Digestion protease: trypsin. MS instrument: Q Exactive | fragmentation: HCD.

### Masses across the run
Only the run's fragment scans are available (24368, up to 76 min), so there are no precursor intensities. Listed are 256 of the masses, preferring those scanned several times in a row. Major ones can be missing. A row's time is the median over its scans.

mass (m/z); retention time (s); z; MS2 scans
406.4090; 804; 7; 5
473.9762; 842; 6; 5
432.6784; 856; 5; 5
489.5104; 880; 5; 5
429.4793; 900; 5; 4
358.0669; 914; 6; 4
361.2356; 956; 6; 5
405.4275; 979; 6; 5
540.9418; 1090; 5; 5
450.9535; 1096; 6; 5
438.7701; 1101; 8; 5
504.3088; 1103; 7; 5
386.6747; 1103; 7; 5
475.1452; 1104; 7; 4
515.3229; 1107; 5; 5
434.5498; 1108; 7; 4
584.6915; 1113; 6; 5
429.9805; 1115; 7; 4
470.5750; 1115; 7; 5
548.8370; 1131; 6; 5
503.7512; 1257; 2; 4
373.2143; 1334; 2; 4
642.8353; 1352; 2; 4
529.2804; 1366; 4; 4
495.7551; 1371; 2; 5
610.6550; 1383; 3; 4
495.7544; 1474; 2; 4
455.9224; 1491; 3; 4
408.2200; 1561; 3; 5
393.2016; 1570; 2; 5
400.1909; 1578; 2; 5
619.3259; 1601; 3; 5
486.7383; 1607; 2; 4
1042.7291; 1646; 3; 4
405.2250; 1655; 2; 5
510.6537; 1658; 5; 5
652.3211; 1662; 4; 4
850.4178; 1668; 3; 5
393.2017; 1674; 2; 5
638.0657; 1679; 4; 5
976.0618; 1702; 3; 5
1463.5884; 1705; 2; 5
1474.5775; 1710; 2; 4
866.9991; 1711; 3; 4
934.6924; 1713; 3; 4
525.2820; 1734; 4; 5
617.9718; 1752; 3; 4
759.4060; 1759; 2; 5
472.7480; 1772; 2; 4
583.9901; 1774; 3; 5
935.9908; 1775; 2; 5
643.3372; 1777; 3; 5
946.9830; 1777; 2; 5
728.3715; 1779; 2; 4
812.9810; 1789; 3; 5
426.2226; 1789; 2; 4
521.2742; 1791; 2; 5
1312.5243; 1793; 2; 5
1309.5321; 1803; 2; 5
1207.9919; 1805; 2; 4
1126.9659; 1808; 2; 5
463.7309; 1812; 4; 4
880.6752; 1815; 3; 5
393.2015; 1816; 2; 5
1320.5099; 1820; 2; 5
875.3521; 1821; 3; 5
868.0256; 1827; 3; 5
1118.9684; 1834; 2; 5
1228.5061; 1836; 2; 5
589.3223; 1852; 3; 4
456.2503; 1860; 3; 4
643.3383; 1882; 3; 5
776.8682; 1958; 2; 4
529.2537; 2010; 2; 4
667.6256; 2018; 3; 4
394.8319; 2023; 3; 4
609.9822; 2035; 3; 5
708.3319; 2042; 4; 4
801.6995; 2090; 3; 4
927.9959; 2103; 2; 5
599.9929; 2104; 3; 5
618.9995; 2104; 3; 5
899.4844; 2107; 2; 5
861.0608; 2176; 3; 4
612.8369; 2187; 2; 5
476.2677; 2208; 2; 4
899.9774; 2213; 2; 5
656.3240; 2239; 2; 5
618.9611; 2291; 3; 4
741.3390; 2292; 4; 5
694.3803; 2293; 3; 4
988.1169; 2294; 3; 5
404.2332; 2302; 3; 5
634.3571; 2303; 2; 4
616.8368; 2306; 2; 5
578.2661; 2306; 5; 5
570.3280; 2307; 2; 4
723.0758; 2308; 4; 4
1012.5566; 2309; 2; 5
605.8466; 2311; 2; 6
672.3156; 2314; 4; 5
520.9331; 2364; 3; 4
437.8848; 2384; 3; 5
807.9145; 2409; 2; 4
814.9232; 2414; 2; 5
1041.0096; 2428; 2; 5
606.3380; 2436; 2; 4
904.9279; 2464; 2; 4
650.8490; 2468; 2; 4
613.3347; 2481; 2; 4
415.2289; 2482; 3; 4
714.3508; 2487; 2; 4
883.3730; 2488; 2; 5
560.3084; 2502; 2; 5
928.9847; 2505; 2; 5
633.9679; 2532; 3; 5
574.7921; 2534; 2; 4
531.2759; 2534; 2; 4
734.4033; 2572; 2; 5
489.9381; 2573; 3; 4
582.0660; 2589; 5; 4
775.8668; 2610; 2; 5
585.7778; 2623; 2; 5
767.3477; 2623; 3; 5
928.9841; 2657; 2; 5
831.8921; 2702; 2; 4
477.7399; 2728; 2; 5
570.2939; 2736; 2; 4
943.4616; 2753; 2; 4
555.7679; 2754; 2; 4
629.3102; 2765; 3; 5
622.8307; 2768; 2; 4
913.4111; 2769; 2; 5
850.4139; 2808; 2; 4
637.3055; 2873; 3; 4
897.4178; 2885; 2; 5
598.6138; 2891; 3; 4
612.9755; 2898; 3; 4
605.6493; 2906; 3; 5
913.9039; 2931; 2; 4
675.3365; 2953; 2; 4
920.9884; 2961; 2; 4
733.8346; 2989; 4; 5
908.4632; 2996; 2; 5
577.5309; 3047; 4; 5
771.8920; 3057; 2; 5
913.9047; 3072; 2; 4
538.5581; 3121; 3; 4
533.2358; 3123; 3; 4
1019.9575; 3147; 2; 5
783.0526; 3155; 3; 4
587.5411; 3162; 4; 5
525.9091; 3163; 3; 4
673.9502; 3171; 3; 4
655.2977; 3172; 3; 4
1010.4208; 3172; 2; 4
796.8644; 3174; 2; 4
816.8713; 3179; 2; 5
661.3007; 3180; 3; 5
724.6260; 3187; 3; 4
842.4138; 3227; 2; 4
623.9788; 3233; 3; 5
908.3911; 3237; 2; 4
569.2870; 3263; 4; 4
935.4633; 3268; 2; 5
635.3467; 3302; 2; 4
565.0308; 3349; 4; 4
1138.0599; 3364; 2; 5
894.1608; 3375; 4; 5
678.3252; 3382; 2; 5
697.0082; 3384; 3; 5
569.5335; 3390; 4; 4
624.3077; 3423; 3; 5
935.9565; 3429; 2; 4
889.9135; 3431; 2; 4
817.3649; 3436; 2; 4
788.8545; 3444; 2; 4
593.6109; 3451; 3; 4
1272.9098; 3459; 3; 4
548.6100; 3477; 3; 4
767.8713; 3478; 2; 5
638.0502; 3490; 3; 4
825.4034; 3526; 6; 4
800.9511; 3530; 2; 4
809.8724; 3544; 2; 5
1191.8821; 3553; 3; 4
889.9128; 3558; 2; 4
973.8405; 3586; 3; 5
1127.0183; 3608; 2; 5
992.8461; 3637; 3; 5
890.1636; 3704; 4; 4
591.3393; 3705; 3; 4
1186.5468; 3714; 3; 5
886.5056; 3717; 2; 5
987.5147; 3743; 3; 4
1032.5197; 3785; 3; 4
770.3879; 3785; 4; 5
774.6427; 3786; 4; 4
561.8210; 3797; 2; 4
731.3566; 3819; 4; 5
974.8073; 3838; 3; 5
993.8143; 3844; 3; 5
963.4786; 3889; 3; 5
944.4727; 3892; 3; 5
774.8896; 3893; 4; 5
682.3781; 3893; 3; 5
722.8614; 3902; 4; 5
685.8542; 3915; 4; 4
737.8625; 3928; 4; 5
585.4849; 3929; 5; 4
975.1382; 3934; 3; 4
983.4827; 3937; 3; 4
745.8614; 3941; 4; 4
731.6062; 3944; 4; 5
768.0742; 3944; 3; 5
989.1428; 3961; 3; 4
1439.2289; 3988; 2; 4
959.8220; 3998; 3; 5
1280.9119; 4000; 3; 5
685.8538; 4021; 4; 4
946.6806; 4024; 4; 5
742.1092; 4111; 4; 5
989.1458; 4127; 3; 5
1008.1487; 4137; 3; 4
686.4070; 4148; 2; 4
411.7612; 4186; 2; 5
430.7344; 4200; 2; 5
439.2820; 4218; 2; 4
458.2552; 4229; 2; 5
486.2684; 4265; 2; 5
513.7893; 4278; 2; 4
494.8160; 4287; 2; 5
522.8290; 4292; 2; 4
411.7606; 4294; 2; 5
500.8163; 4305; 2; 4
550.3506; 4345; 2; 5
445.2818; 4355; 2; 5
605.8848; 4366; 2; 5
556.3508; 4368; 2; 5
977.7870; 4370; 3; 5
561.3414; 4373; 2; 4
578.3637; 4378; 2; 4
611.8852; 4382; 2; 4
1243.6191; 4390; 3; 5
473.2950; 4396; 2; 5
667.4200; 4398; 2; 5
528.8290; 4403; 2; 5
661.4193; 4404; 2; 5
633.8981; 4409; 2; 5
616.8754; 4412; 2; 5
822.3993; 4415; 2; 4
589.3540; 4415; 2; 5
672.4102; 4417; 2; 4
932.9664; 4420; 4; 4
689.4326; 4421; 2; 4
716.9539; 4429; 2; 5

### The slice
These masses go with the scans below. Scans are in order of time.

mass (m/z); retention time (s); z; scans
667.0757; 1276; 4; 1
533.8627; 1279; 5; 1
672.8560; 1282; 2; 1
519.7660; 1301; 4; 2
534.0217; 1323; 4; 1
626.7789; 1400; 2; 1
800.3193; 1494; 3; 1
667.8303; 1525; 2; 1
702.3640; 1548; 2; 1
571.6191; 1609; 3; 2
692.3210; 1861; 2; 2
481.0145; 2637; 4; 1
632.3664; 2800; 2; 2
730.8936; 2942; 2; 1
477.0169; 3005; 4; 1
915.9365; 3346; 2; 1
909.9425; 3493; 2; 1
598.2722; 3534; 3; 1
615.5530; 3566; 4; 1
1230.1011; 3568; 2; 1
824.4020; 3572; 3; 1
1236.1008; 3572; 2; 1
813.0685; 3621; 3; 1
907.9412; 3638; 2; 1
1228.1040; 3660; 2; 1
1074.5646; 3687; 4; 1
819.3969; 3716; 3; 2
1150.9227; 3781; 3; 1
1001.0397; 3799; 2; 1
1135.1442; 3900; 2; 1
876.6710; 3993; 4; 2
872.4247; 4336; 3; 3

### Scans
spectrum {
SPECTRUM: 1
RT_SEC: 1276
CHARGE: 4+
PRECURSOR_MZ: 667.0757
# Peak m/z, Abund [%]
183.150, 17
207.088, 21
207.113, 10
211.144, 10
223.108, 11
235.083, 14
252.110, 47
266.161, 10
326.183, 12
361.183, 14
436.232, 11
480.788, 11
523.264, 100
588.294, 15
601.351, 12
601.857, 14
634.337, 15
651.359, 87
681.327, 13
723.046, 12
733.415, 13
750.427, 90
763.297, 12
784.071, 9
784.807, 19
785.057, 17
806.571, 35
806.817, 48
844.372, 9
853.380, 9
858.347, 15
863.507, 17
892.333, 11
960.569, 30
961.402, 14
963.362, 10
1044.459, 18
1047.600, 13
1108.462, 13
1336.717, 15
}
Peptide candidates: {"HNSYTC(cam)EATHKTSTSPIVKSFNR": "99%"}
Interpreted peaks:
436.232 → y3
523.264 → y4
651.359 → y5
326.183 → y5++
750.427 → y6
863.507 → y7
960.569 → y8
480.788 → y8++
1047.600 → y9
1336.717 → y12
252.110 → b2
763.297 → b6
892.333 → b7
963.362 → b8
853.380 → b15++
634.337 → y5-NH3
235.083 → b2-NH3
844.372 → b15-H2O++
183.150 → internal PI-CO
211.144 → internal PI
266.161 → internal HK

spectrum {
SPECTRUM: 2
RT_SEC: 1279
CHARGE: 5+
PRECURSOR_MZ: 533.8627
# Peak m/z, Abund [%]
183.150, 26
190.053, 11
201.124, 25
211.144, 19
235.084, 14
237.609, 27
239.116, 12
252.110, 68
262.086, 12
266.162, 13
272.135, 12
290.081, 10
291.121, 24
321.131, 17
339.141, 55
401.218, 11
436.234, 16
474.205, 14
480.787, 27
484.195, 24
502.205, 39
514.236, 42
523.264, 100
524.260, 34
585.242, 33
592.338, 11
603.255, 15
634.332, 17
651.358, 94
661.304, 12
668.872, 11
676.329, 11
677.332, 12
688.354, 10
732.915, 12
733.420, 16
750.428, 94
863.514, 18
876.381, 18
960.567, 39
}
The same neutral mass as scan 1, in a different charge state and at about the same time. The peaks in common include that scan's b2, y3, y4, y5, y6, y7, y8 and y8++.
Peptide candidates: {"HNSYTC(cam)EATHKTSTSPIVKSFNR": "99%"}
Interpreted peaks:
436.234 → y3
523.264 → y4
651.358 → y5
750.428 → y6
863.514 → y7
960.567 → y8
480.787 → y8++
668.872 → y12++
732.915 → y13++
688.354 → y18+++
252.110 → b2
339.141 → b3
502.205 → b4
603.255 → b5
272.135 → y2-NH3
634.332 → y5-NH3
235.084 → b2-NH3
321.131 → b3-H2O
484.195 → b4-H2O
585.242 → b5-H2O
183.150 → internal PI-CO
211.144 → internal PI
239.116 → internal TH
262.086 → internal TC(cam)
266.162 → internal HK
290.081 → internal C(cam)E
733.420 → y13++ 13C

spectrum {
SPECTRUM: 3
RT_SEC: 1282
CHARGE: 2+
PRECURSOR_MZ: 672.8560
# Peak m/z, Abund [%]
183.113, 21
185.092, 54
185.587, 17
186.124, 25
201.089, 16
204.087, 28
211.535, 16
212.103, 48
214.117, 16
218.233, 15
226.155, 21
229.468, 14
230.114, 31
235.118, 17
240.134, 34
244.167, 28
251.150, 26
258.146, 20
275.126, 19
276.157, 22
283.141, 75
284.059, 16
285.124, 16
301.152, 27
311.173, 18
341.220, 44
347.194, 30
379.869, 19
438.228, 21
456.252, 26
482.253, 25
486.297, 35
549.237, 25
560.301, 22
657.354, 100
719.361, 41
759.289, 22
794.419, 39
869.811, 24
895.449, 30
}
Peptide candidates: {"GATAIHHPNVAEK": "99%"}
Interpreted peaks:
276.157 → y2
347.194 → y3
560.301 → y5
657.354 → y6
794.419 → y7
230.114 → b3
301.152 → b4
258.146 → y2-H2O
212.103 → b3-H2O
283.141 → b4-H2O
311.173 → internal PNV

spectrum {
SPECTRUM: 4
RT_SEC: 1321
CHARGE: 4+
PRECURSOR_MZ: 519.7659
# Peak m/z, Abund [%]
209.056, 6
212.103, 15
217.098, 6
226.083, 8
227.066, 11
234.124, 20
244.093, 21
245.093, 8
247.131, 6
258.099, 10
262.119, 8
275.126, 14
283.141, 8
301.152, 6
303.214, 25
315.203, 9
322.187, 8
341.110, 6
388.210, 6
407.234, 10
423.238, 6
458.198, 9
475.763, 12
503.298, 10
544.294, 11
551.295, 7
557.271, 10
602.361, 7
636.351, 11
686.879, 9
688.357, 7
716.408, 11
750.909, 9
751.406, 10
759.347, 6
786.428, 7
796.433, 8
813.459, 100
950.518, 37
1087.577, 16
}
Peptide candidates: {"DQNFAGATAIHHPNVAEKR": "99%"}
Interpreted peaks:
303.214 → y2
503.298 → y4
602.361 → y5
716.408 → y6
813.459 → y7
407.234 → y7++
950.518 → y8
475.763 → y8++
1087.577 → y9
544.294 → y9++
636.351 → y11++
686.879 → y12++
750.909 → y14++
786.428 → y15++
244.093 → b2
796.433 → y7-NH3
226.083 → b2-H2O
227.066 → b2-NH3
341.110 → b3-NH3
212.103 → internal PN
234.124 → internal NF-CO
247.131 → internal HH-CO
262.119 → internal NF
275.126 → internal HH
301.152 → internal AGAT
322.187 → internal AIH
388.210 → internal IHH
423.238 → internal TAIH
751.406 → y14++ 13C

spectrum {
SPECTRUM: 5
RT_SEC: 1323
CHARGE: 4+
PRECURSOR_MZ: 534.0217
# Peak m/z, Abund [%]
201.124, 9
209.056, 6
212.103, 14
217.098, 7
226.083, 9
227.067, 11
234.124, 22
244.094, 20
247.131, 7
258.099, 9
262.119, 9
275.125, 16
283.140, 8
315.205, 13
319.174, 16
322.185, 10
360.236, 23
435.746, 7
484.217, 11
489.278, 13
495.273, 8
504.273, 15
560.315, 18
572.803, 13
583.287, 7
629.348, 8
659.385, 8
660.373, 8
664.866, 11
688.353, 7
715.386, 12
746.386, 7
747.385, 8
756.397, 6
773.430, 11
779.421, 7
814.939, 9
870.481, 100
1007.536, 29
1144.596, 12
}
Against scan 4, the neutral mass is about 57.02 Da heavier. Shared peaks include that scan's b2. Moved by the same mass: that scan's y2 to 360.236, y4 to 560.315, y5 to 659.385, y6 to 773.430, y7 to 870.481.
Peptide candidates: {"DQNFAGATAIHHPNVAEK(cam)R": "70%"}
Interpreted peaks:
360.236 → y2
489.278 → y3
560.315 → y4
659.385 → y5
773.430 → y6
870.481 → y7
435.746 → y7++
1007.536 → y8
504.273 → y8++
1144.596 → y9
572.803 → y9++
629.348 → y10++
664.866 → y11++
715.386 → y12++
779.421 → y14++
814.939 → y15++
244.094 → b2
756.397 → y6-NH3
495.273 → y8-H2O++
226.083 → b2-H2O
227.067 → b2-NH3
212.103 → internal PN
234.124 → internal NF-CO
247.131 → internal HH-CO
262.119 → internal NF
275.125 → internal HH

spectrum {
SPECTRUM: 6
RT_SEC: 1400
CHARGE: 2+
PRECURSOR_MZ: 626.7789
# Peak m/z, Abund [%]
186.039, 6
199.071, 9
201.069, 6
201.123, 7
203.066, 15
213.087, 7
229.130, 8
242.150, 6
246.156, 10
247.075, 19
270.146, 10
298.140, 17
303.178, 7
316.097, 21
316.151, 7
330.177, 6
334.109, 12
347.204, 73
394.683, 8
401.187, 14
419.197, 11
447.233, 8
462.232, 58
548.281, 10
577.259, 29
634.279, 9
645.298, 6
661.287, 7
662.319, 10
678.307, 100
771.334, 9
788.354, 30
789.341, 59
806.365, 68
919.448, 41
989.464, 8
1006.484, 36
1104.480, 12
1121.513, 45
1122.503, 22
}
Peptide candidates: {"MN(deam)SLQTN(deam)DTAR": "99%"}
Interpreted peaks:
246.156 → y2
347.204 → y3
462.232 → y4
577.259 → y5
678.307 → y6
806.365 → y7
919.448 → y8
1006.484 → y9
1121.513 → y10
247.075 → b2
334.109 → b3
229.130 → y2-NH3
330.177 → y3-NH3
661.287 → y6-NH3
788.354 → y7-H2O
789.341 → y7-NH3
394.683 → y7-H2O++
989.464 → y9-NH3
1104.480 → y10-NH3
316.097 → b3-H2O
201.123 → internal SL
203.066 → internal N(deam)S
242.150 → internal LQ
298.140 → internal N(deam)SL-H2O
316.151 → internal N(deam)SL

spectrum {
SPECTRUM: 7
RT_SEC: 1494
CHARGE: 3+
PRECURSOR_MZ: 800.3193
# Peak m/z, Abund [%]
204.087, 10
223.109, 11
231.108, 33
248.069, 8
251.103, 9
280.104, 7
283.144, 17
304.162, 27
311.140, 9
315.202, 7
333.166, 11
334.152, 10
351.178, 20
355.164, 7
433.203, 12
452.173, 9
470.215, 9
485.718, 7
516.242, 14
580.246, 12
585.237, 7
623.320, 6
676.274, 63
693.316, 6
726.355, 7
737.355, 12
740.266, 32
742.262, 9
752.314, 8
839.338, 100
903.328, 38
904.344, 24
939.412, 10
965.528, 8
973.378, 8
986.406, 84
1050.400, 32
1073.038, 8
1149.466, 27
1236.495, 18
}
Peptide candidates: {"VNHKEEDSC(cam)SYFYC(cam)M(ox)EER": "99%"}
Interpreted peaks:
304.162 → y2
433.203 → y3
580.246 → y4
740.266 → y5
903.328 → y6
452.173 → y6++
1050.400 → y7
351.178 → b3
737.355 → b6
939.412 → b8
470.215 → b8++
516.242 → y4-CH4SO
676.274 → y5-CH4SO
839.338 → y6-CH4SO
986.406 → y7-CH4SO
1149.466 → y8-CH4SO
1236.495 → y9-CH4SO
333.166 → b3-H2O
334.152 → b3-NH3
585.237 → b10-NH3++

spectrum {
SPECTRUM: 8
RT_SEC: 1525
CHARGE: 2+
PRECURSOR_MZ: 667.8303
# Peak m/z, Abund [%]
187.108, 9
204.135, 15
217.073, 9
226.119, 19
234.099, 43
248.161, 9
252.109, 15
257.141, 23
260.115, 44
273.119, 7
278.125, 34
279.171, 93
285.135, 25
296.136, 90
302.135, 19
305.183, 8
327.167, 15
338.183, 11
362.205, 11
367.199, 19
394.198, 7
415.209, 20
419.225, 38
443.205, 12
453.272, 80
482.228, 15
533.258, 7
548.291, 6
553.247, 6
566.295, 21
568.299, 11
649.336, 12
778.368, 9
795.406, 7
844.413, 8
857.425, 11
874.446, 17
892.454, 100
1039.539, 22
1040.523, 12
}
Peptide candidates: {"GTHFPQTFGGGTK": "99%"}
Interpreted peaks:
248.161 → y2
305.183 → y3
362.205 → y4
419.225 → y5
566.295 → y6
795.406 → y8
892.454 → y9
296.136 → b3
443.205 → b4
548.291 → y6-H2O
649.336 → y7-H2O
778.368 → y8-NH3
874.446 → y9-H2O
278.125 → b3-H2O
415.209 → a4
226.119 → internal PQ
257.141 → internal HF-CO
273.119 → internal GGGT
285.135 → internal HF
327.167 → internal PQT

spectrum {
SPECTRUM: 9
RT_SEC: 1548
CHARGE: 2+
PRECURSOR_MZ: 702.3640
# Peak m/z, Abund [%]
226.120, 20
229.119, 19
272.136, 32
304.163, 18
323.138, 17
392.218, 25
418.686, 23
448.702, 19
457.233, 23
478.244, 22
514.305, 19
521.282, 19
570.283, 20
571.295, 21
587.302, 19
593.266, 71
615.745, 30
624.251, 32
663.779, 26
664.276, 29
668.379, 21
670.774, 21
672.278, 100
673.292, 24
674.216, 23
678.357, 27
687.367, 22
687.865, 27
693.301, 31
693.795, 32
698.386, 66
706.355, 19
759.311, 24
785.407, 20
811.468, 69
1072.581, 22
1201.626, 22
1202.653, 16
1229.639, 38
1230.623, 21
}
Peptide candidates: {"VNNKDLPSPIER with a sodium ion in place of a proton (+21.982 Da) (unlocalised)": "40%"}
Interpreted peaks:
304.163 → y2
514.305 → y4
698.386 → y6
811.468 → y7
593.266 → b5
706.355 → b6
587.302 → y10-NH3++
785.407 → b7-H2O
678.357 → a6

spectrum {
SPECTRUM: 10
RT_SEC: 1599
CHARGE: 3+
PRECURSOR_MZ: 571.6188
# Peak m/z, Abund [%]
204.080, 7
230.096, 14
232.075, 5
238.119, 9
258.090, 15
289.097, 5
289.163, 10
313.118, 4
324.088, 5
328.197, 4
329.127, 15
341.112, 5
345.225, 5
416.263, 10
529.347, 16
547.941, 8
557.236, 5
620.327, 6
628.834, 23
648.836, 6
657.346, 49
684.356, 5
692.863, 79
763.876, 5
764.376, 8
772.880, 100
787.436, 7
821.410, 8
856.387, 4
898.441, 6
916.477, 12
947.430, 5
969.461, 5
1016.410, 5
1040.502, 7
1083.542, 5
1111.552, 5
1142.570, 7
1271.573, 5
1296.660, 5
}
Peptide candidates: {"APC(cam)AGPSREEELAAVR": "99%"}
Interpreted peaks:
345.225 → y3
416.263 → y4
529.347 → y5
787.436 → y7
916.477 → y8
628.834 → y11++
657.346 → y12++
692.863 → y13++
772.880 → y14++
821.410 → y15++
547.941 → y15+++
329.127 → b3
328.197 → y3-NH3
620.327 → y11-NH3++
1296.660 → y12-NH3
648.836 → y12-NH3++
684.356 → y13-NH3++
763.876 → y14-H2O++
204.080 → internal C(cam)A-CO
230.096 → internal PC(cam)-CO
232.075 → internal C(cam)A
258.090 → internal PC(cam)
289.097 → internal C(cam)AG
764.376 → y14-H2O++ 13C

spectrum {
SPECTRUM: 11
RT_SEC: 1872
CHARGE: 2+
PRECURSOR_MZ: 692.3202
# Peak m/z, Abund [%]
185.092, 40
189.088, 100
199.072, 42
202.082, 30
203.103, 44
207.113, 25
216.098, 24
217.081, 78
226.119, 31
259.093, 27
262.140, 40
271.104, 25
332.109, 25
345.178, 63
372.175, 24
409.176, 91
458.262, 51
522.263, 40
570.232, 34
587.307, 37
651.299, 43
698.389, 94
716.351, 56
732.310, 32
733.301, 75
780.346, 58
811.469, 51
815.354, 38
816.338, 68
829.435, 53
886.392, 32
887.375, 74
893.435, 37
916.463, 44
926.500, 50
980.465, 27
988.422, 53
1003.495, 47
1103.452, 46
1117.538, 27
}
Peptide candidates: {"TTNSSLEEIM(ox)DK": "99%"}
Interpreted peaks:
262.140 → y2
409.176 → y3
522.263 → y4
651.299 → y5
780.346 → y6
893.435 → y7
980.465 → y8
203.103 → b2
345.178 → y3-CH4SO
458.262 → y4-CH4SO
587.307 → y5-CH4SO
716.351 → y6-CH4SO
829.435 → y7-CH4SO
916.463 → y8-CH4SO
1003.495 → y9-CH4SO
1117.538 → y10-CH4SO
185.092 → b2-H2O
372.175 → internal LEE

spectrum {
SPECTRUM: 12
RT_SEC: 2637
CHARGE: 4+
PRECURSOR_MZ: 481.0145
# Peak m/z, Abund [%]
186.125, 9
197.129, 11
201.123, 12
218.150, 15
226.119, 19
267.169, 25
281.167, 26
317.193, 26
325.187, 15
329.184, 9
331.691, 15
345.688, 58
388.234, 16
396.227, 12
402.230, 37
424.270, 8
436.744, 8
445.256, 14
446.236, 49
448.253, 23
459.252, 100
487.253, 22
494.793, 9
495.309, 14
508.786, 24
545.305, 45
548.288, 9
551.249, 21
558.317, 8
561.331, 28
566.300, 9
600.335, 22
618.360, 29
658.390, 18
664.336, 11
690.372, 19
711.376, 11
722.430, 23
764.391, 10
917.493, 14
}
Peptide candidates: {"GRPLHELNVLQLGM(ox)EAK": "99%"}
Interpreted peaks:
218.150 → y2
551.249 → y5
664.336 → y6
424.270 → b4
561.331 → b5
281.167 → b5++
690.372 → b6
345.688 → b6++
402.230 → b7++
917.493 → b8
459.252 → b8++
508.786 → b9++
201.123 → y2-NH3
329.184 → y3-H2O
487.253 → y5-CH4SO
600.335 → y6-CH4SO

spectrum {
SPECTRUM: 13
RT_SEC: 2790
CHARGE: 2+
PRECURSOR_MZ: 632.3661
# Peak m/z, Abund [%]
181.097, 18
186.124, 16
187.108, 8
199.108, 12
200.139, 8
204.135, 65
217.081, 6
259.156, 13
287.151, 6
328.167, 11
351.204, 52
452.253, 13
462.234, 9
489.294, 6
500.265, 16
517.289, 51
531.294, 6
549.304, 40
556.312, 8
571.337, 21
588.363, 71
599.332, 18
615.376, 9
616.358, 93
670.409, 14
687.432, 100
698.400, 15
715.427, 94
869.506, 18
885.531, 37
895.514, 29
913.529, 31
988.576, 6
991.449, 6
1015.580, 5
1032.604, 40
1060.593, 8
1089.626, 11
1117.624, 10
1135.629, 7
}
Peptide candidates: {"RFVNVVPTFGK": "99%"}
Interpreted peaks:
204.135 → y2
351.204 → y3
452.253 → y4
549.304 → y5
517.289 → b4
616.358 → b5
715.427 → b6
913.529 → b8
1060.593 → b9
1117.624 → b10
186.124 → y2-H2O
187.108 → y2-NH3
531.294 → y5-H2O
287.151 → b2-NH3
500.265 → b4-NH3
599.332 → b5-NH3
698.400 → b6-NH3
895.514 → b8-H2O
489.294 → a4
588.363 → a5
687.432 → a6
885.531 → a8
1032.604 → a9
1089.626 → a10
181.097 → internal PT-H2O
199.108 → internal PT

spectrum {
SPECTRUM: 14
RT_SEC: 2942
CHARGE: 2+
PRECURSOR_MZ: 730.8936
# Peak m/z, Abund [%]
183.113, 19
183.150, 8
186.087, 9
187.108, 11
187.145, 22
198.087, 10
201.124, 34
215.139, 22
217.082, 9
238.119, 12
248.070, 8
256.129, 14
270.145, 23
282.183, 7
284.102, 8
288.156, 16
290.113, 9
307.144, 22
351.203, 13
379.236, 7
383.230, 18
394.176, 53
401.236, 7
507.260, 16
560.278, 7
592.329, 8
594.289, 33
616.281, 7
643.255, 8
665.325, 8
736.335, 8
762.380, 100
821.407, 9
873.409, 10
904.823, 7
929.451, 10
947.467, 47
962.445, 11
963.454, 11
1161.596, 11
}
Peptide candidates: {"LSVTIGQPASISC(cam)K": "99%"}
Interpreted peaks:
307.144 → y2
394.176 → y3
507.260 → y4
594.289 → y5
665.325 → y6
762.380 → y7
947.467 → y9
1161.596 → y11
201.124 → b2
401.236 → b4
290.113 → y2-NH3
873.409 → y8-NH3
929.451 → y9-H2O
183.113 → b2-H2O
282.183 → b3-H2O
383.230 → b4-H2O
186.087 → internal GQ
187.108 → internal SV
187.145 → internal TI-CO
215.139 → internal TI
238.119 → internal PAS-H2O
248.070 → internal SC(cam)
256.129 → internal PAS
270.145 → internal SVT-H2O
288.156 → internal SVT
616.281 → internal PASISC(cam)

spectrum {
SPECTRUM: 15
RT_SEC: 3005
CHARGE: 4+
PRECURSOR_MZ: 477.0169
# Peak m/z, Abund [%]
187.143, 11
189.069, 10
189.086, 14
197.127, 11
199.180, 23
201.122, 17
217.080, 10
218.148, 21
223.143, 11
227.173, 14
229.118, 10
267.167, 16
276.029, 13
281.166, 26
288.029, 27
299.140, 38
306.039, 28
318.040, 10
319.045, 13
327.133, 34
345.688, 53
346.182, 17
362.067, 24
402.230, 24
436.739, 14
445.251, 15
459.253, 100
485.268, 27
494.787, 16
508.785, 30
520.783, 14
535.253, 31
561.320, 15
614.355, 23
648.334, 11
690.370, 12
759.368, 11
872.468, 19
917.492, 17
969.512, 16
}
Compared with scan 12, this peptide measures about 15.99 Da lighter. Shared peaks include that scan's b5++, b6, b6++, b7++, b8, b8++, b9++ and y2. Moved by the same mass: scan 12's y5 to 535.253, y6 to 648.334.
Peptide candidates: {"GRPLHELNVLQLGMEAK": "99%"}
Interpreted peaks:
218.148 → y2
535.253 → y5
648.334 → y6
445.251 → y8++
494.787 → y9++
561.320 → b5
281.166 → b5++
690.370 → b6
345.688 → b6++
402.230 → b7++
917.492 → b8
459.253 → b8++
508.785 → b9++
201.122 → y2-NH3
759.368 → y7-NH3
872.468 → y8-NH3
436.739 → y8-NH3++
189.069 → internal GM

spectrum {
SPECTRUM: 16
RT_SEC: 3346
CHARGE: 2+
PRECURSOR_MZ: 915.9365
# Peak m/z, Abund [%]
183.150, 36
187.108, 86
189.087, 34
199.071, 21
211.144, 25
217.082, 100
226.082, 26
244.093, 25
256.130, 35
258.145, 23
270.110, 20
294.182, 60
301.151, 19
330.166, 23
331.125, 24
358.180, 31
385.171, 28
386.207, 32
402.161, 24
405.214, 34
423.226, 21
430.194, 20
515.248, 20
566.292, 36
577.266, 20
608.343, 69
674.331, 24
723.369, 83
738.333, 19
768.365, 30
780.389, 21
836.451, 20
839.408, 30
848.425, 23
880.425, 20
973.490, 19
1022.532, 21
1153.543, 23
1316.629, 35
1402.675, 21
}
Peptide candidates: {"ASENIYSNLAW(ox)YQQK": "90%"}
Interpreted peaks:
566.292 → y4
768.365 → y5
839.408 → y6
1153.543 → y9
1316.629 → y10
880.425 → y14++
402.161 → b4
515.248 → b5
258.145 → y2-NH3
386.207 → y3-NH3
270.110 → b3-H2O
331.125 → internal SEN

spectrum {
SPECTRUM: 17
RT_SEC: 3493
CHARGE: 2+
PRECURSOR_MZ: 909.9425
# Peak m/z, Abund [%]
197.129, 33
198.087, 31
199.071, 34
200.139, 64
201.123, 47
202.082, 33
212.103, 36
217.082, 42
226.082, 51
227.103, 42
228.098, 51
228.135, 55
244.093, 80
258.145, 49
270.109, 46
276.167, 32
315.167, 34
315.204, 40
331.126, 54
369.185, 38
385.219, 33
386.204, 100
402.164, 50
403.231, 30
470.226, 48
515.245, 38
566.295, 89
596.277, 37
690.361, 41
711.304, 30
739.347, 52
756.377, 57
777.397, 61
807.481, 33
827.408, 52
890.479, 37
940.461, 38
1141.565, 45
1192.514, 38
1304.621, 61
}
Against scan 16, the neutral mass is about 11.99 Da lighter. Shared peaks include that scan's b4, b5 and y4. Moved by the same mass: that scan's y5 to 756.377, y6 to 827.408, y9 to 1141.565, y10 to 1304.621.
Peptide candidates: {"ASENIYSNLAW(kyn)YQQK": "90%"}
Interpreted peaks:
403.231 → y3
566.295 → y4
756.377 → y5
827.408 → y6
1141.565 → y9
1304.621 → y10
402.164 → b4
515.245 → b5
258.145 → y2-NH3
385.219 → y3-H2O
386.204 → y3-NH3
739.347 → y5-NH3
270.109 → b3-H2O
315.167 → internal SNL
331.126 → internal SEN

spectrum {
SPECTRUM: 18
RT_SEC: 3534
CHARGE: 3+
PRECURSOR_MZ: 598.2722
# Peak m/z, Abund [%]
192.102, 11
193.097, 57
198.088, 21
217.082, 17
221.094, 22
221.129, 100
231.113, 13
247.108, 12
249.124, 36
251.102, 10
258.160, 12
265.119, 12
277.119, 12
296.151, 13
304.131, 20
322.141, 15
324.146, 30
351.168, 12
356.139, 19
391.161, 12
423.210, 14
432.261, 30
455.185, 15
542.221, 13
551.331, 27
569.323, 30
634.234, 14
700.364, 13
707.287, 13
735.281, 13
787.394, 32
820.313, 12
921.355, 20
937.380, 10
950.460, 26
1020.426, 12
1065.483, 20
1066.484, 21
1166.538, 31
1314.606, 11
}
Peptide candidates: {"ASGYTFTDYSMHWVK": "99%"}
Interpreted peaks:
432.261 → y3
569.323 → y4
700.364 → y5
787.394 → y6
950.460 → y7
1065.483 → y8
1166.538 → y9
198.088 → b3-H2O
304.131 → internal GYT-H2O
322.141 → internal GYT
356.139 → internal SMH
455.185 → internal MHW
542.221 → internal SMHW
1066.484 → y8 13C

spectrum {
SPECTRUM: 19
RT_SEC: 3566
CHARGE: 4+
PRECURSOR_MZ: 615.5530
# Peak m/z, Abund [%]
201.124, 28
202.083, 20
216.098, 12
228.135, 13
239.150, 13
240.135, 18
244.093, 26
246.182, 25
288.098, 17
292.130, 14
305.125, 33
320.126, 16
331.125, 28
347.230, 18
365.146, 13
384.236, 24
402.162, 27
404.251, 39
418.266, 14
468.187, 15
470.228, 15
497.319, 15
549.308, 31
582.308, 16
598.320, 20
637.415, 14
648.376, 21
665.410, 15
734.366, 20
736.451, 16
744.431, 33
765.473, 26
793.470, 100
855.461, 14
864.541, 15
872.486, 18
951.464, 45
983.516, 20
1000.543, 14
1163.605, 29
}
Peptide candidates: {"ASQDISNYLNW(kyn)YQQKPDGTVK": "40%"}
Interpreted peaks:
246.182 → y2
347.230 → y3
404.251 → y4
744.431 → y7
872.486 → y8
1000.543 → y9
1163.605 → y10
582.308 → y10++
734.366 → y12++
402.162 → b4
598.320 → y6-H2O
855.461 → y8-NH3
983.516 → y9-NH3
331.125 → internal SQD
365.146 → internal SNY
468.187 → internal NW(kyn)Y
470.228 → internal PDGTV

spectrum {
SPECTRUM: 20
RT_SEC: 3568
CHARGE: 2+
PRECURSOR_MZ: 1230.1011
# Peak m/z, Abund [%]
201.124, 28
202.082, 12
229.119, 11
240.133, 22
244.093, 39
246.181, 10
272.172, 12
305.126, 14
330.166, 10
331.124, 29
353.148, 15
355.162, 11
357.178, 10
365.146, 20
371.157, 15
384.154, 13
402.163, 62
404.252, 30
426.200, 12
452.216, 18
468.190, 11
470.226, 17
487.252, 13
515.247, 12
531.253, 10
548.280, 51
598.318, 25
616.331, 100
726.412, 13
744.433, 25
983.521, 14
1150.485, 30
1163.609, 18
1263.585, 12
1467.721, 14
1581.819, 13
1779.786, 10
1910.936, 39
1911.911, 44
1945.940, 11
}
Peptide candidates: {"ASQDISNYLNW(kyn)YQQKPDGTVK": "40%"}
Interpreted peaks:
246.181 → y2
404.252 → y4
616.331 → y6
744.433 → y7
1163.609 → y10
1467.721 → y12
402.163 → b4
515.247 → b5
598.318 → y6-H2O
726.412 → y7-H2O
983.521 → y9-NH3
384.154 → b4-H2O
487.252 → a5
331.124 → internal SQD
357.178 → internal QDI
365.146 → internal SNY
371.157 → internal PDGT
468.190 → internal NW(kyn)Y
470.226 → internal PDGTV

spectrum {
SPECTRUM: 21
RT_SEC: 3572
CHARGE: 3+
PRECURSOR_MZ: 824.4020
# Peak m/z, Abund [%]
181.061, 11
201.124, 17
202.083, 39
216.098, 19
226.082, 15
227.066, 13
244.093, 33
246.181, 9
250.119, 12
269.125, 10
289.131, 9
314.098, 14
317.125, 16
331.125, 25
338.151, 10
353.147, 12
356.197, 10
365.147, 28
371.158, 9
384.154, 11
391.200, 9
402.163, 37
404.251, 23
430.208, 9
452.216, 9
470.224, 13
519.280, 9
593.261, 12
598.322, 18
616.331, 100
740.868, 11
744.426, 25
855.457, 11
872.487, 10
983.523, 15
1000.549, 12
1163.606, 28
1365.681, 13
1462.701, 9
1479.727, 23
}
Peptide candidates: {"ASQDISNYLNW(ox)YQQKPDGTVK": "90%"}
Interpreted peaks:
246.181 → y2
404.251 → y4
519.280 → y5
616.331 → y6
744.426 → y7
872.487 → y8
1000.549 → y9
1163.606 → y10
1365.681 → y11
1479.727 → y12
402.163 → b4
598.322 → y6-H2O
855.457 → y8-NH3
983.523 → y9-NH3
1462.701 → y12-NH3
269.125 → b3-H2O
384.154 → b4-H2O
201.124 → internal IS
202.083 → internal SN
216.098 → internal SQ
244.093 → internal QD
289.131 → internal NW(ox)-CO
317.125 → internal NW(ox)
331.125 → internal SQD
365.147 → internal SNY
371.158 → internal PDGT
391.200 → internal NYL
430.208 → internal LNW(ox)
470.224 → internal PDGTV

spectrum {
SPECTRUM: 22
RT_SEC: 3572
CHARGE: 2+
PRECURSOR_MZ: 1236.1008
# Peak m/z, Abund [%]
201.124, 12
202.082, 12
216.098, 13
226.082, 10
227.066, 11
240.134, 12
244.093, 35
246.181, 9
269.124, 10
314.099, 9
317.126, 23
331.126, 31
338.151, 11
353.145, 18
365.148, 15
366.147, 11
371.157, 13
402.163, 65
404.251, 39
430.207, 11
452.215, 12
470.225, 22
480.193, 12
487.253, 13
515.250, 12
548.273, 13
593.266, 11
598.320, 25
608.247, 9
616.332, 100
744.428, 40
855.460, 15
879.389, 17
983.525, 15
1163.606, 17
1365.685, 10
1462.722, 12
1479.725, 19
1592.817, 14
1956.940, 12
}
The same neutral mass as scan 21, in a different charge state and at about the same time. The peaks in common include scan 21's b4, y2, y4, y6, y7, y10, y11 and y12.
Peptide candidates: {"ASQDISNYLNW(ox)YQQKPDGTVK": "90%"}
Interpreted peaks:
246.181 → y2
404.251 → y4
616.332 → y6
744.428 → y7
1163.606 → y10
1365.685 → y11
1479.725 → y12
1592.817 → y13
1956.940 → y16
402.163 → b4
515.250 → b5
879.389 → b8
598.320 → y6-H2O
855.460 → y8-NH3
983.525 → y9-NH3
269.124 → b3-H2O
487.253 → a5
201.124 → internal IS
202.082 → internal SN
216.098 → internal SQ
244.093 → internal QD
317.126 → internal NW(ox)
331.126 → internal SQD
338.151 → internal W(ox)Y-CO
365.148 → internal SNY
366.147 → internal W(ox)Y
371.157 → internal PDGT
430.207 → internal LNW(ox)
470.225 → internal PDGTV
480.193 → internal NW(ox)Y
608.247 → internal NW(ox)YQ

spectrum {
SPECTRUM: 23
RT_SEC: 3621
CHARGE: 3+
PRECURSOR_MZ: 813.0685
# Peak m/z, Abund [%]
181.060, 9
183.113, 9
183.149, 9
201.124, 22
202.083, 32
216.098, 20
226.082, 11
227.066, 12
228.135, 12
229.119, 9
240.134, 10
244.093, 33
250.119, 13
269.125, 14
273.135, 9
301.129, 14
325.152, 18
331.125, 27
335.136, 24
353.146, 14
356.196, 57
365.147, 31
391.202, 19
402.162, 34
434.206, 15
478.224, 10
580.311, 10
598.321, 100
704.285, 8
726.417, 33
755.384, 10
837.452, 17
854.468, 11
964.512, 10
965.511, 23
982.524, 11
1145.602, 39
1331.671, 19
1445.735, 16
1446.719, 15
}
Peptide candidates: {"ASQDISNYLNWYQQKPD(-h2o)GTVK": "25%", "ASQDISNYLNWYQQKPDGT(-h2o)VK": "15%"}
The doubt is over which residue is modified.
Interpreted peaks for the leading candidate:
598.321 → y6
726.417 → y7
854.468 → y8
982.524 → y9
1145.602 → y10
1331.671 → y11
1445.735 → y12
402.162 → b4
580.311 → y6-H2O
837.452 → y8-NH3
964.512 → y9-H2O
965.511 → y9-NH3
269.125 → b3-H2O
183.113 → internal IS-H2O
201.124 → internal IS
202.083 → internal SN
216.098 → internal SQ
228.135 → internal LN
229.119 → internal DI
244.093 → internal QD
273.135 → internal NW-CO
301.129 → internal NW
331.125 → internal SQD
353.146 → internal PD(-h2o)GT
365.147 → internal SNY

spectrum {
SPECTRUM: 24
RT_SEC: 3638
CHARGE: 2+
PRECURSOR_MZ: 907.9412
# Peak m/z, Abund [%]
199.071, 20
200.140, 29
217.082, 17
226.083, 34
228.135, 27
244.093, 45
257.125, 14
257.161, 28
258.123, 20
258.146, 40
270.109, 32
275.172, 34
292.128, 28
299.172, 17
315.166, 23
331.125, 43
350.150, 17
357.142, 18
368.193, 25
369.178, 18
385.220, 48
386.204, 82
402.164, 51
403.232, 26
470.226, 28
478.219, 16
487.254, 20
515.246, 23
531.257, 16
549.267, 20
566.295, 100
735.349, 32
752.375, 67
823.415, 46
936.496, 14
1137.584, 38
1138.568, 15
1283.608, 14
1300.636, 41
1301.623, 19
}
Against scan 17, this peptide measures about 4.00 Da lighter. Recurring here: scan 17's b4, b5, y3 and y4. Shifted by that mass: scan 17's y5 to 752.375, y6 to 823.415, y10 to 1300.636.
Peptide candidates: {"ASENIYSNLAWYQQK": "99%"}
Interpreted peaks:
275.172 → y2
403.232 → y3
566.295 → y4
752.375 → y5
823.415 → y6
936.496 → y7
1300.636 → y10
402.164 → b4
515.246 → b5
257.161 → y2-H2O
258.146 → y2-NH3
385.220 → y3-H2O
386.204 → y3-NH3
549.267 → y4-NH3
735.349 → y5-NH3
1283.608 → y10-NH3
270.109 → b3-H2O
487.254 → a5
199.071 → internal SE-H2O
200.140 → internal NI-CO
217.082 → internal SE
226.083 → internal EN-H2O
228.135 → internal NI
244.093 → internal EN
257.125 → internal QQ
258.123 → internal AW
292.128 → internal YQ
299.172 → internal NLA
315.166 → internal SNL
331.125 → internal SEN
350.150 → internal WY

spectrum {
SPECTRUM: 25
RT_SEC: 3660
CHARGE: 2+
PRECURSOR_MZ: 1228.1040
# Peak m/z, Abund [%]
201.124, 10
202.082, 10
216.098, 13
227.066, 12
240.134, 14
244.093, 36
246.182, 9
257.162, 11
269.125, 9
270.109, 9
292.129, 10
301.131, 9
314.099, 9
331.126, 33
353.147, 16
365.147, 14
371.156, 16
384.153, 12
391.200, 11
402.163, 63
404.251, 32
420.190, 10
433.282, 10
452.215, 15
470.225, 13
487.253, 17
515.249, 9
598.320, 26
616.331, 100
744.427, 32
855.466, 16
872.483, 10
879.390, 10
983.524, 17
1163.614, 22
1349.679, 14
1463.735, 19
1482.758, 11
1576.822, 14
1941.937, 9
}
Compared with scan 21, the neutral mass is about 15.99 Da lighter. The peaks in common include scan 21's b4, y2, y4, y6, y7, y8 and y10. Shifted by that mass: that scan's y11 to 1349.679, y12 to 1463.735.
Peptide candidates: {"ASQDISNYLNWYQQKPDGTVK": "99%"}
Interpreted peaks:
246.182 → y2
404.251 → y4
616.331 → y6
744.427 → y7
872.483 → y8
1163.614 → y10
1349.679 → y11
1463.735 → y12
1576.822 → y13
402.163 → b4
515.249 → b5
879.390 → b8
598.320 → y6-H2O
855.466 → y8-NH3
983.524 → y9-NH3
269.125 → b3-H2O
270.109 → b3-NH3
384.153 → b4-H2O
487.253 → a5
201.124 → internal IS
202.082 → internal SN
216.098 → internal SQ
244.093 → internal QD
257.162 → internal QK
292.129 → internal YQ
301.131 → internal NW
331.126 → internal SQD
365.147 → internal SNY
371.156 → internal PDGT
391.200 → internal NYL
420.190 → internal YQQ
470.225 → internal PDGTV

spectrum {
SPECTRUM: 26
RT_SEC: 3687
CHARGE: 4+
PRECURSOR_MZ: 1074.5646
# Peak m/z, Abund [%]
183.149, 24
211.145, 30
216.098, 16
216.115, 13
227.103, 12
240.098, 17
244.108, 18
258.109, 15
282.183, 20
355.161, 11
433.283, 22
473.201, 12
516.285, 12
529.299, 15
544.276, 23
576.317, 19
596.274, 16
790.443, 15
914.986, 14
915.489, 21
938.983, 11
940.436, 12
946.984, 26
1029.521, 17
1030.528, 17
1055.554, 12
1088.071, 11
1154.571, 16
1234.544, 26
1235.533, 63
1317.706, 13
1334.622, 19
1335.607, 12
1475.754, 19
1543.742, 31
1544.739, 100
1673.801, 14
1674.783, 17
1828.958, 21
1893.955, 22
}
Peptide candidates: {"QSTAVQPLVINLNAQEHTFLATATTVSITM(ox)ASSVFMAQQK at M+2": "10%", "SIVERMANVGSHVLVEANLSGRMTLSIETEVVSIQSYFK at M+1": "10%", "QSTAVQPLVINLNAQEHTFLATATTVSITMASSVFM(ox)AQQK at M+2": "5%"}
Interpreted peaks for the leading candidate:
1544.739 → y14
216.098 → b2

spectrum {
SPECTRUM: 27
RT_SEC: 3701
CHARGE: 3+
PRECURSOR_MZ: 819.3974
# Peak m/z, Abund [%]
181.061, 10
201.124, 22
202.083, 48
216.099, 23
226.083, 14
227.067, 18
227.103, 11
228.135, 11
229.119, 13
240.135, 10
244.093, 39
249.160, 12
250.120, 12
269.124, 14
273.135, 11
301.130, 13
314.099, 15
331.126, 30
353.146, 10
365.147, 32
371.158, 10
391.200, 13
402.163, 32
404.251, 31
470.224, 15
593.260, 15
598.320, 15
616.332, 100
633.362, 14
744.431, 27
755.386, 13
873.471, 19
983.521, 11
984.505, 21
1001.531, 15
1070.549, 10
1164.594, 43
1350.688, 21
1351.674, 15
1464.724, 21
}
Relative to scan 25, the neutral mass is about 0.98 Da heavier. Shared peaks include that scan's b4, y4, y6 and y7. Moved by the same mass: scan 25's y8 to 873.471, y10 to 1164.594, y12 to 1464.724.
Peptide candidates: {"ASQDISNYLNWYQQ(deam)KPDGTVK": "90%"}
Interpreted peaks:
404.251 → y4
616.332 → y6
744.431 → y7
873.471 → y8
1001.531 → y9
1164.594 → y10
1350.688 → y11
1464.724 → y12
402.163 → b4
598.320 → y6-H2O
983.521 → y9-H2O
984.505 → y9-NH3
269.124 → b3-H2O
201.124 → internal IS
202.083 → internal SN
216.099 → internal SQ
228.135 → internal LN
229.119 → internal DI
244.093 → internal QD
273.135 → internal NW-CO
301.130 → internal NW
331.126 → internal SQD
365.147 → internal SNY
371.158 → internal PDGT
391.200 → internal NYL
470.224 → internal Q(deam)KPD

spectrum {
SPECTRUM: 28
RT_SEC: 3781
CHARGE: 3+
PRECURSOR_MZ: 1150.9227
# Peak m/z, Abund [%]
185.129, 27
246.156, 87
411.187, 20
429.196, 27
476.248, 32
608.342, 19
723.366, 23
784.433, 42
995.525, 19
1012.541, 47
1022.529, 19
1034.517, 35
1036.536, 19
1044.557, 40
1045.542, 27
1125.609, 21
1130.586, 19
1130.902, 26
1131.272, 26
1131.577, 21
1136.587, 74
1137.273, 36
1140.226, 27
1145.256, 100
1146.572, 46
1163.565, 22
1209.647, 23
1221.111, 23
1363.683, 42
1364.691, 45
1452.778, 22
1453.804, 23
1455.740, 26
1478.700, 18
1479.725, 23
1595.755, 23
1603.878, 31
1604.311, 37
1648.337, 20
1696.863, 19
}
Peptide candidates: {"RTVNALEVELQAQHNLRDSLENTLTETEAR": "90%"}
Interpreted peaks:
246.156 → y2
476.248 → y4
1034.517 → y9
1163.565 → y10
1363.683 → y12
1478.700 → y13
784.433 → b7
1012.541 → b9
1125.609 → b10
1452.778 → b13
1044.557 → b18++
995.525 → b9-NH3
1364.691 → b24-NH3++
1479.725 → b26-NH3++
1145.256 → parent-NH3+++
185.129 → internal AL

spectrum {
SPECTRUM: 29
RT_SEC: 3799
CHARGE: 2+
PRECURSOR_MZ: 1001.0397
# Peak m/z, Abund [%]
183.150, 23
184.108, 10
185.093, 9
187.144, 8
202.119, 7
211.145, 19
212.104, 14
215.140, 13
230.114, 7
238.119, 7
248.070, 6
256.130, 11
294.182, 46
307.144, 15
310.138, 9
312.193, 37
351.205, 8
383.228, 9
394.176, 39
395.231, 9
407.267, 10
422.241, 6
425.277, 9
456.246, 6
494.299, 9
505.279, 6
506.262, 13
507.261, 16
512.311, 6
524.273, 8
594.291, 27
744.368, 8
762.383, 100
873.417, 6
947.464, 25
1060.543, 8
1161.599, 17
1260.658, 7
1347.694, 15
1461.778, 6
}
Against scan 14, this peptide measures about 540.29 Da heavier. Shared peaks include scan 14's y2, y3, y4, y5, y7, y9 and y11.
Peptide candidates: {"QTPLTLSVTIGQPASISC(cam)K": "99%"}
Interpreted peaks:
307.144 → y2
394.176 → y3
507.261 → y4
594.291 → y5
762.383 → y7
947.464 → y9
1060.543 → y10
1161.599 → y11
1260.658 → y12
1347.694 → y13
230.114 → b2
744.368 → y7-H2O
873.417 → y8-NH3
212.104 → b2-H2O
310.138 → b3-NH3
422.241 → b4-H2O
524.273 → b5-NH3
202.119 → a2
183.150 → internal PL-CO
187.144 → internal LT-CO
211.145 → internal PL
215.140 → internal LT
238.119 → internal PAS-H2O
248.070 → internal SC(cam)
256.130 → internal PAS
294.182 → internal TPL-H2O
312.193 → internal TPL
425.277 → internal PLTL
456.246 → internal PASIS
512.311 → internal PLTLS

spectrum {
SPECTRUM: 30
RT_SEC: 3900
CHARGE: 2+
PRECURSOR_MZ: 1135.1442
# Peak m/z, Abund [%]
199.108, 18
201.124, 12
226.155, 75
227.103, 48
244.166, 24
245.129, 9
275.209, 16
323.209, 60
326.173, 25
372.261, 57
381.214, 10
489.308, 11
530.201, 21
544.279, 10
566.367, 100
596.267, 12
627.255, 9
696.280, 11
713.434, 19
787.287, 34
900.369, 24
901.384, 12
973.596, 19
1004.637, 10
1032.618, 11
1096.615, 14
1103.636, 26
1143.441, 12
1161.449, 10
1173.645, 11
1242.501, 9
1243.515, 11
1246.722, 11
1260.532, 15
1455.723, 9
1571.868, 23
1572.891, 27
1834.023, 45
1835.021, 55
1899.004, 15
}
Peptide candidates: {"M(ox)LRPLNELLPLAYIEDPKK": "60%"}
Interpreted peaks:
275.209 → y2
372.261 → y3
1173.645 → y10
1096.615 → b9
1835.021 → y16-H2O
1032.618 → b9-CH4SO
1834.023 → b16-CH4SO

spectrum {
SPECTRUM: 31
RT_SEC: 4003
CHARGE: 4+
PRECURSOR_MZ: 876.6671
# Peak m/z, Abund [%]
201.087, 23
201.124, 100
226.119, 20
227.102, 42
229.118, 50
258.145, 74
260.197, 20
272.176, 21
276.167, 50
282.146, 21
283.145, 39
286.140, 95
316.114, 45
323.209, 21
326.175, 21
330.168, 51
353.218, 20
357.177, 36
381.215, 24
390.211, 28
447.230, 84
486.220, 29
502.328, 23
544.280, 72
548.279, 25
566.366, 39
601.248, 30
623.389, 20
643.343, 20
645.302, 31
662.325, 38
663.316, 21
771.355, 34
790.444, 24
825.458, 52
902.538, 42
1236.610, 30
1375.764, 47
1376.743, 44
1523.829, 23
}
Peptide candidates: {"VEAEDLGIYYC(cam)WQN(deam)THFPQ(deam)TFGGGTKLEIK": "20%", "VEAEDLGIYYC(cam)WQ(deam)NTHFPQ(deam)TFGGGTKLEIK": "15%", "VEAEDLGIYYC(cam)WQ(deam)N(deam)THFPQTFGGGTKLEIK": "10%", "VEAEDLGIYYC(cam)WQNTHFPQ(deam)TFGGGTKLEIK at M+1": "10%"}
Interpreted peaks for the leading candidate:
260.197 → y2
502.328 → y4
902.538 → y9
1376.743 → y13
1523.829 → y14
229.118 → b2
282.146 → b3-H2O
201.124 → a2
286.140 → internal DLG
316.114 → internal AED

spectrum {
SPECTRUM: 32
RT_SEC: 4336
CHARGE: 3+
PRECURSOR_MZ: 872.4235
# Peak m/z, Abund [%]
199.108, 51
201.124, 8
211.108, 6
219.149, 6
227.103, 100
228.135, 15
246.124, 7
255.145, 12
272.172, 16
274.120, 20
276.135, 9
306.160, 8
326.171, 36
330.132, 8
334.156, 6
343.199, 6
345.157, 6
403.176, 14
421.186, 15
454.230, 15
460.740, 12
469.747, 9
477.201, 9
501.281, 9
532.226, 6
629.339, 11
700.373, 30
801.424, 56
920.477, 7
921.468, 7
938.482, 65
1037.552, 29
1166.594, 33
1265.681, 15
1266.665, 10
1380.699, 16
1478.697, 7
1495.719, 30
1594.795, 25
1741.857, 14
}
Peptide candidates: unknown

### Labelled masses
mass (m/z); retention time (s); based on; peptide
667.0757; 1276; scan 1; HNSYTC(cam)EATHKTSTSPIVKSFNR
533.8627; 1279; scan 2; HNSYTC(cam)EATHKTSTSPIVKSFNR
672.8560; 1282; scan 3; GATAIHHPNVAEK
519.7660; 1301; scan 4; DQNFAGATAIHHPNVAEKR
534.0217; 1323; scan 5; DQNFAGATAIHHPNVAEK(cam)R (uncertain)
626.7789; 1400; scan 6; MN(deam)SLQTN(deam)DTAR
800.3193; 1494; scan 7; VNHKEEDSC(cam)SYFYC(cam)M(ox)EER
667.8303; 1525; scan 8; GTHFPQTFGGGTK
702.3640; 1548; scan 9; VNNKDLPSPIER, carrying a sodium ion in place of a proton (+21.982 Da) at an undetermined site (only a guess)
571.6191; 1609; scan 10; APC(cam)AGPSREEELAAVR
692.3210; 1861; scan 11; TTNSSLEEIM(ox)DK
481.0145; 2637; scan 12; GRPLHELNVLQLGM(ox)EAK
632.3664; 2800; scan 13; RFVNVVPTFGK
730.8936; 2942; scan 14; LSVTIGQPASISC(cam)K
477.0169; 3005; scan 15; GRPLHELNVLQLGMEAK
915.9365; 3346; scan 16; ASENIYSNLAW(ox)YQQK
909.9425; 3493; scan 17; ASENIYSNLAW(kyn)YQQK
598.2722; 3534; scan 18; ASGYTFTDYSMHWVK
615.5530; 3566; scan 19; ASQDISNYLNW(kyn)YQQKPDGTVK (only a guess)
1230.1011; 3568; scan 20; ASQDISNYLNW(kyn)YQQKPDGTVK (only a guess)
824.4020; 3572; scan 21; ASQDISNYLNW(ox)YQQKPDGTVK
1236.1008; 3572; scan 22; ASQDISNYLNW(ox)YQQKPDGTVK
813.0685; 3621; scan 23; ASQDISNYLNWYQQKPD(-h2o)GTVK (only a guess)
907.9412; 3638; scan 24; ASENIYSNLAWYQQK
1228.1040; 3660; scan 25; ASQDISNYLNWYQQKPDGTVK
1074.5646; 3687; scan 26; QSTAVQPLVINLNAQEHTFLATATTVSITM(ox)ASSVFMAQQK at M+2 (only a guess)
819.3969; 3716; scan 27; ASQDISNYLNWYQQ(deam)KPDGTVK
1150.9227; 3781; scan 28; RTVNALEVELQAQHNLRDSLENTLTETEAR
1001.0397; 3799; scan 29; QTPLTLSVTIGQPASISC(cam)K
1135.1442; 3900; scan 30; M(ox)LRPLNELLPLAYIEDPKK (uncertain)
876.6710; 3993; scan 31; VEAEDLGIYYC(cam)WQN(deam)THFPQ(deam)TFGGGTKLEIK (only a guess)
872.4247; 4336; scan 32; not assigned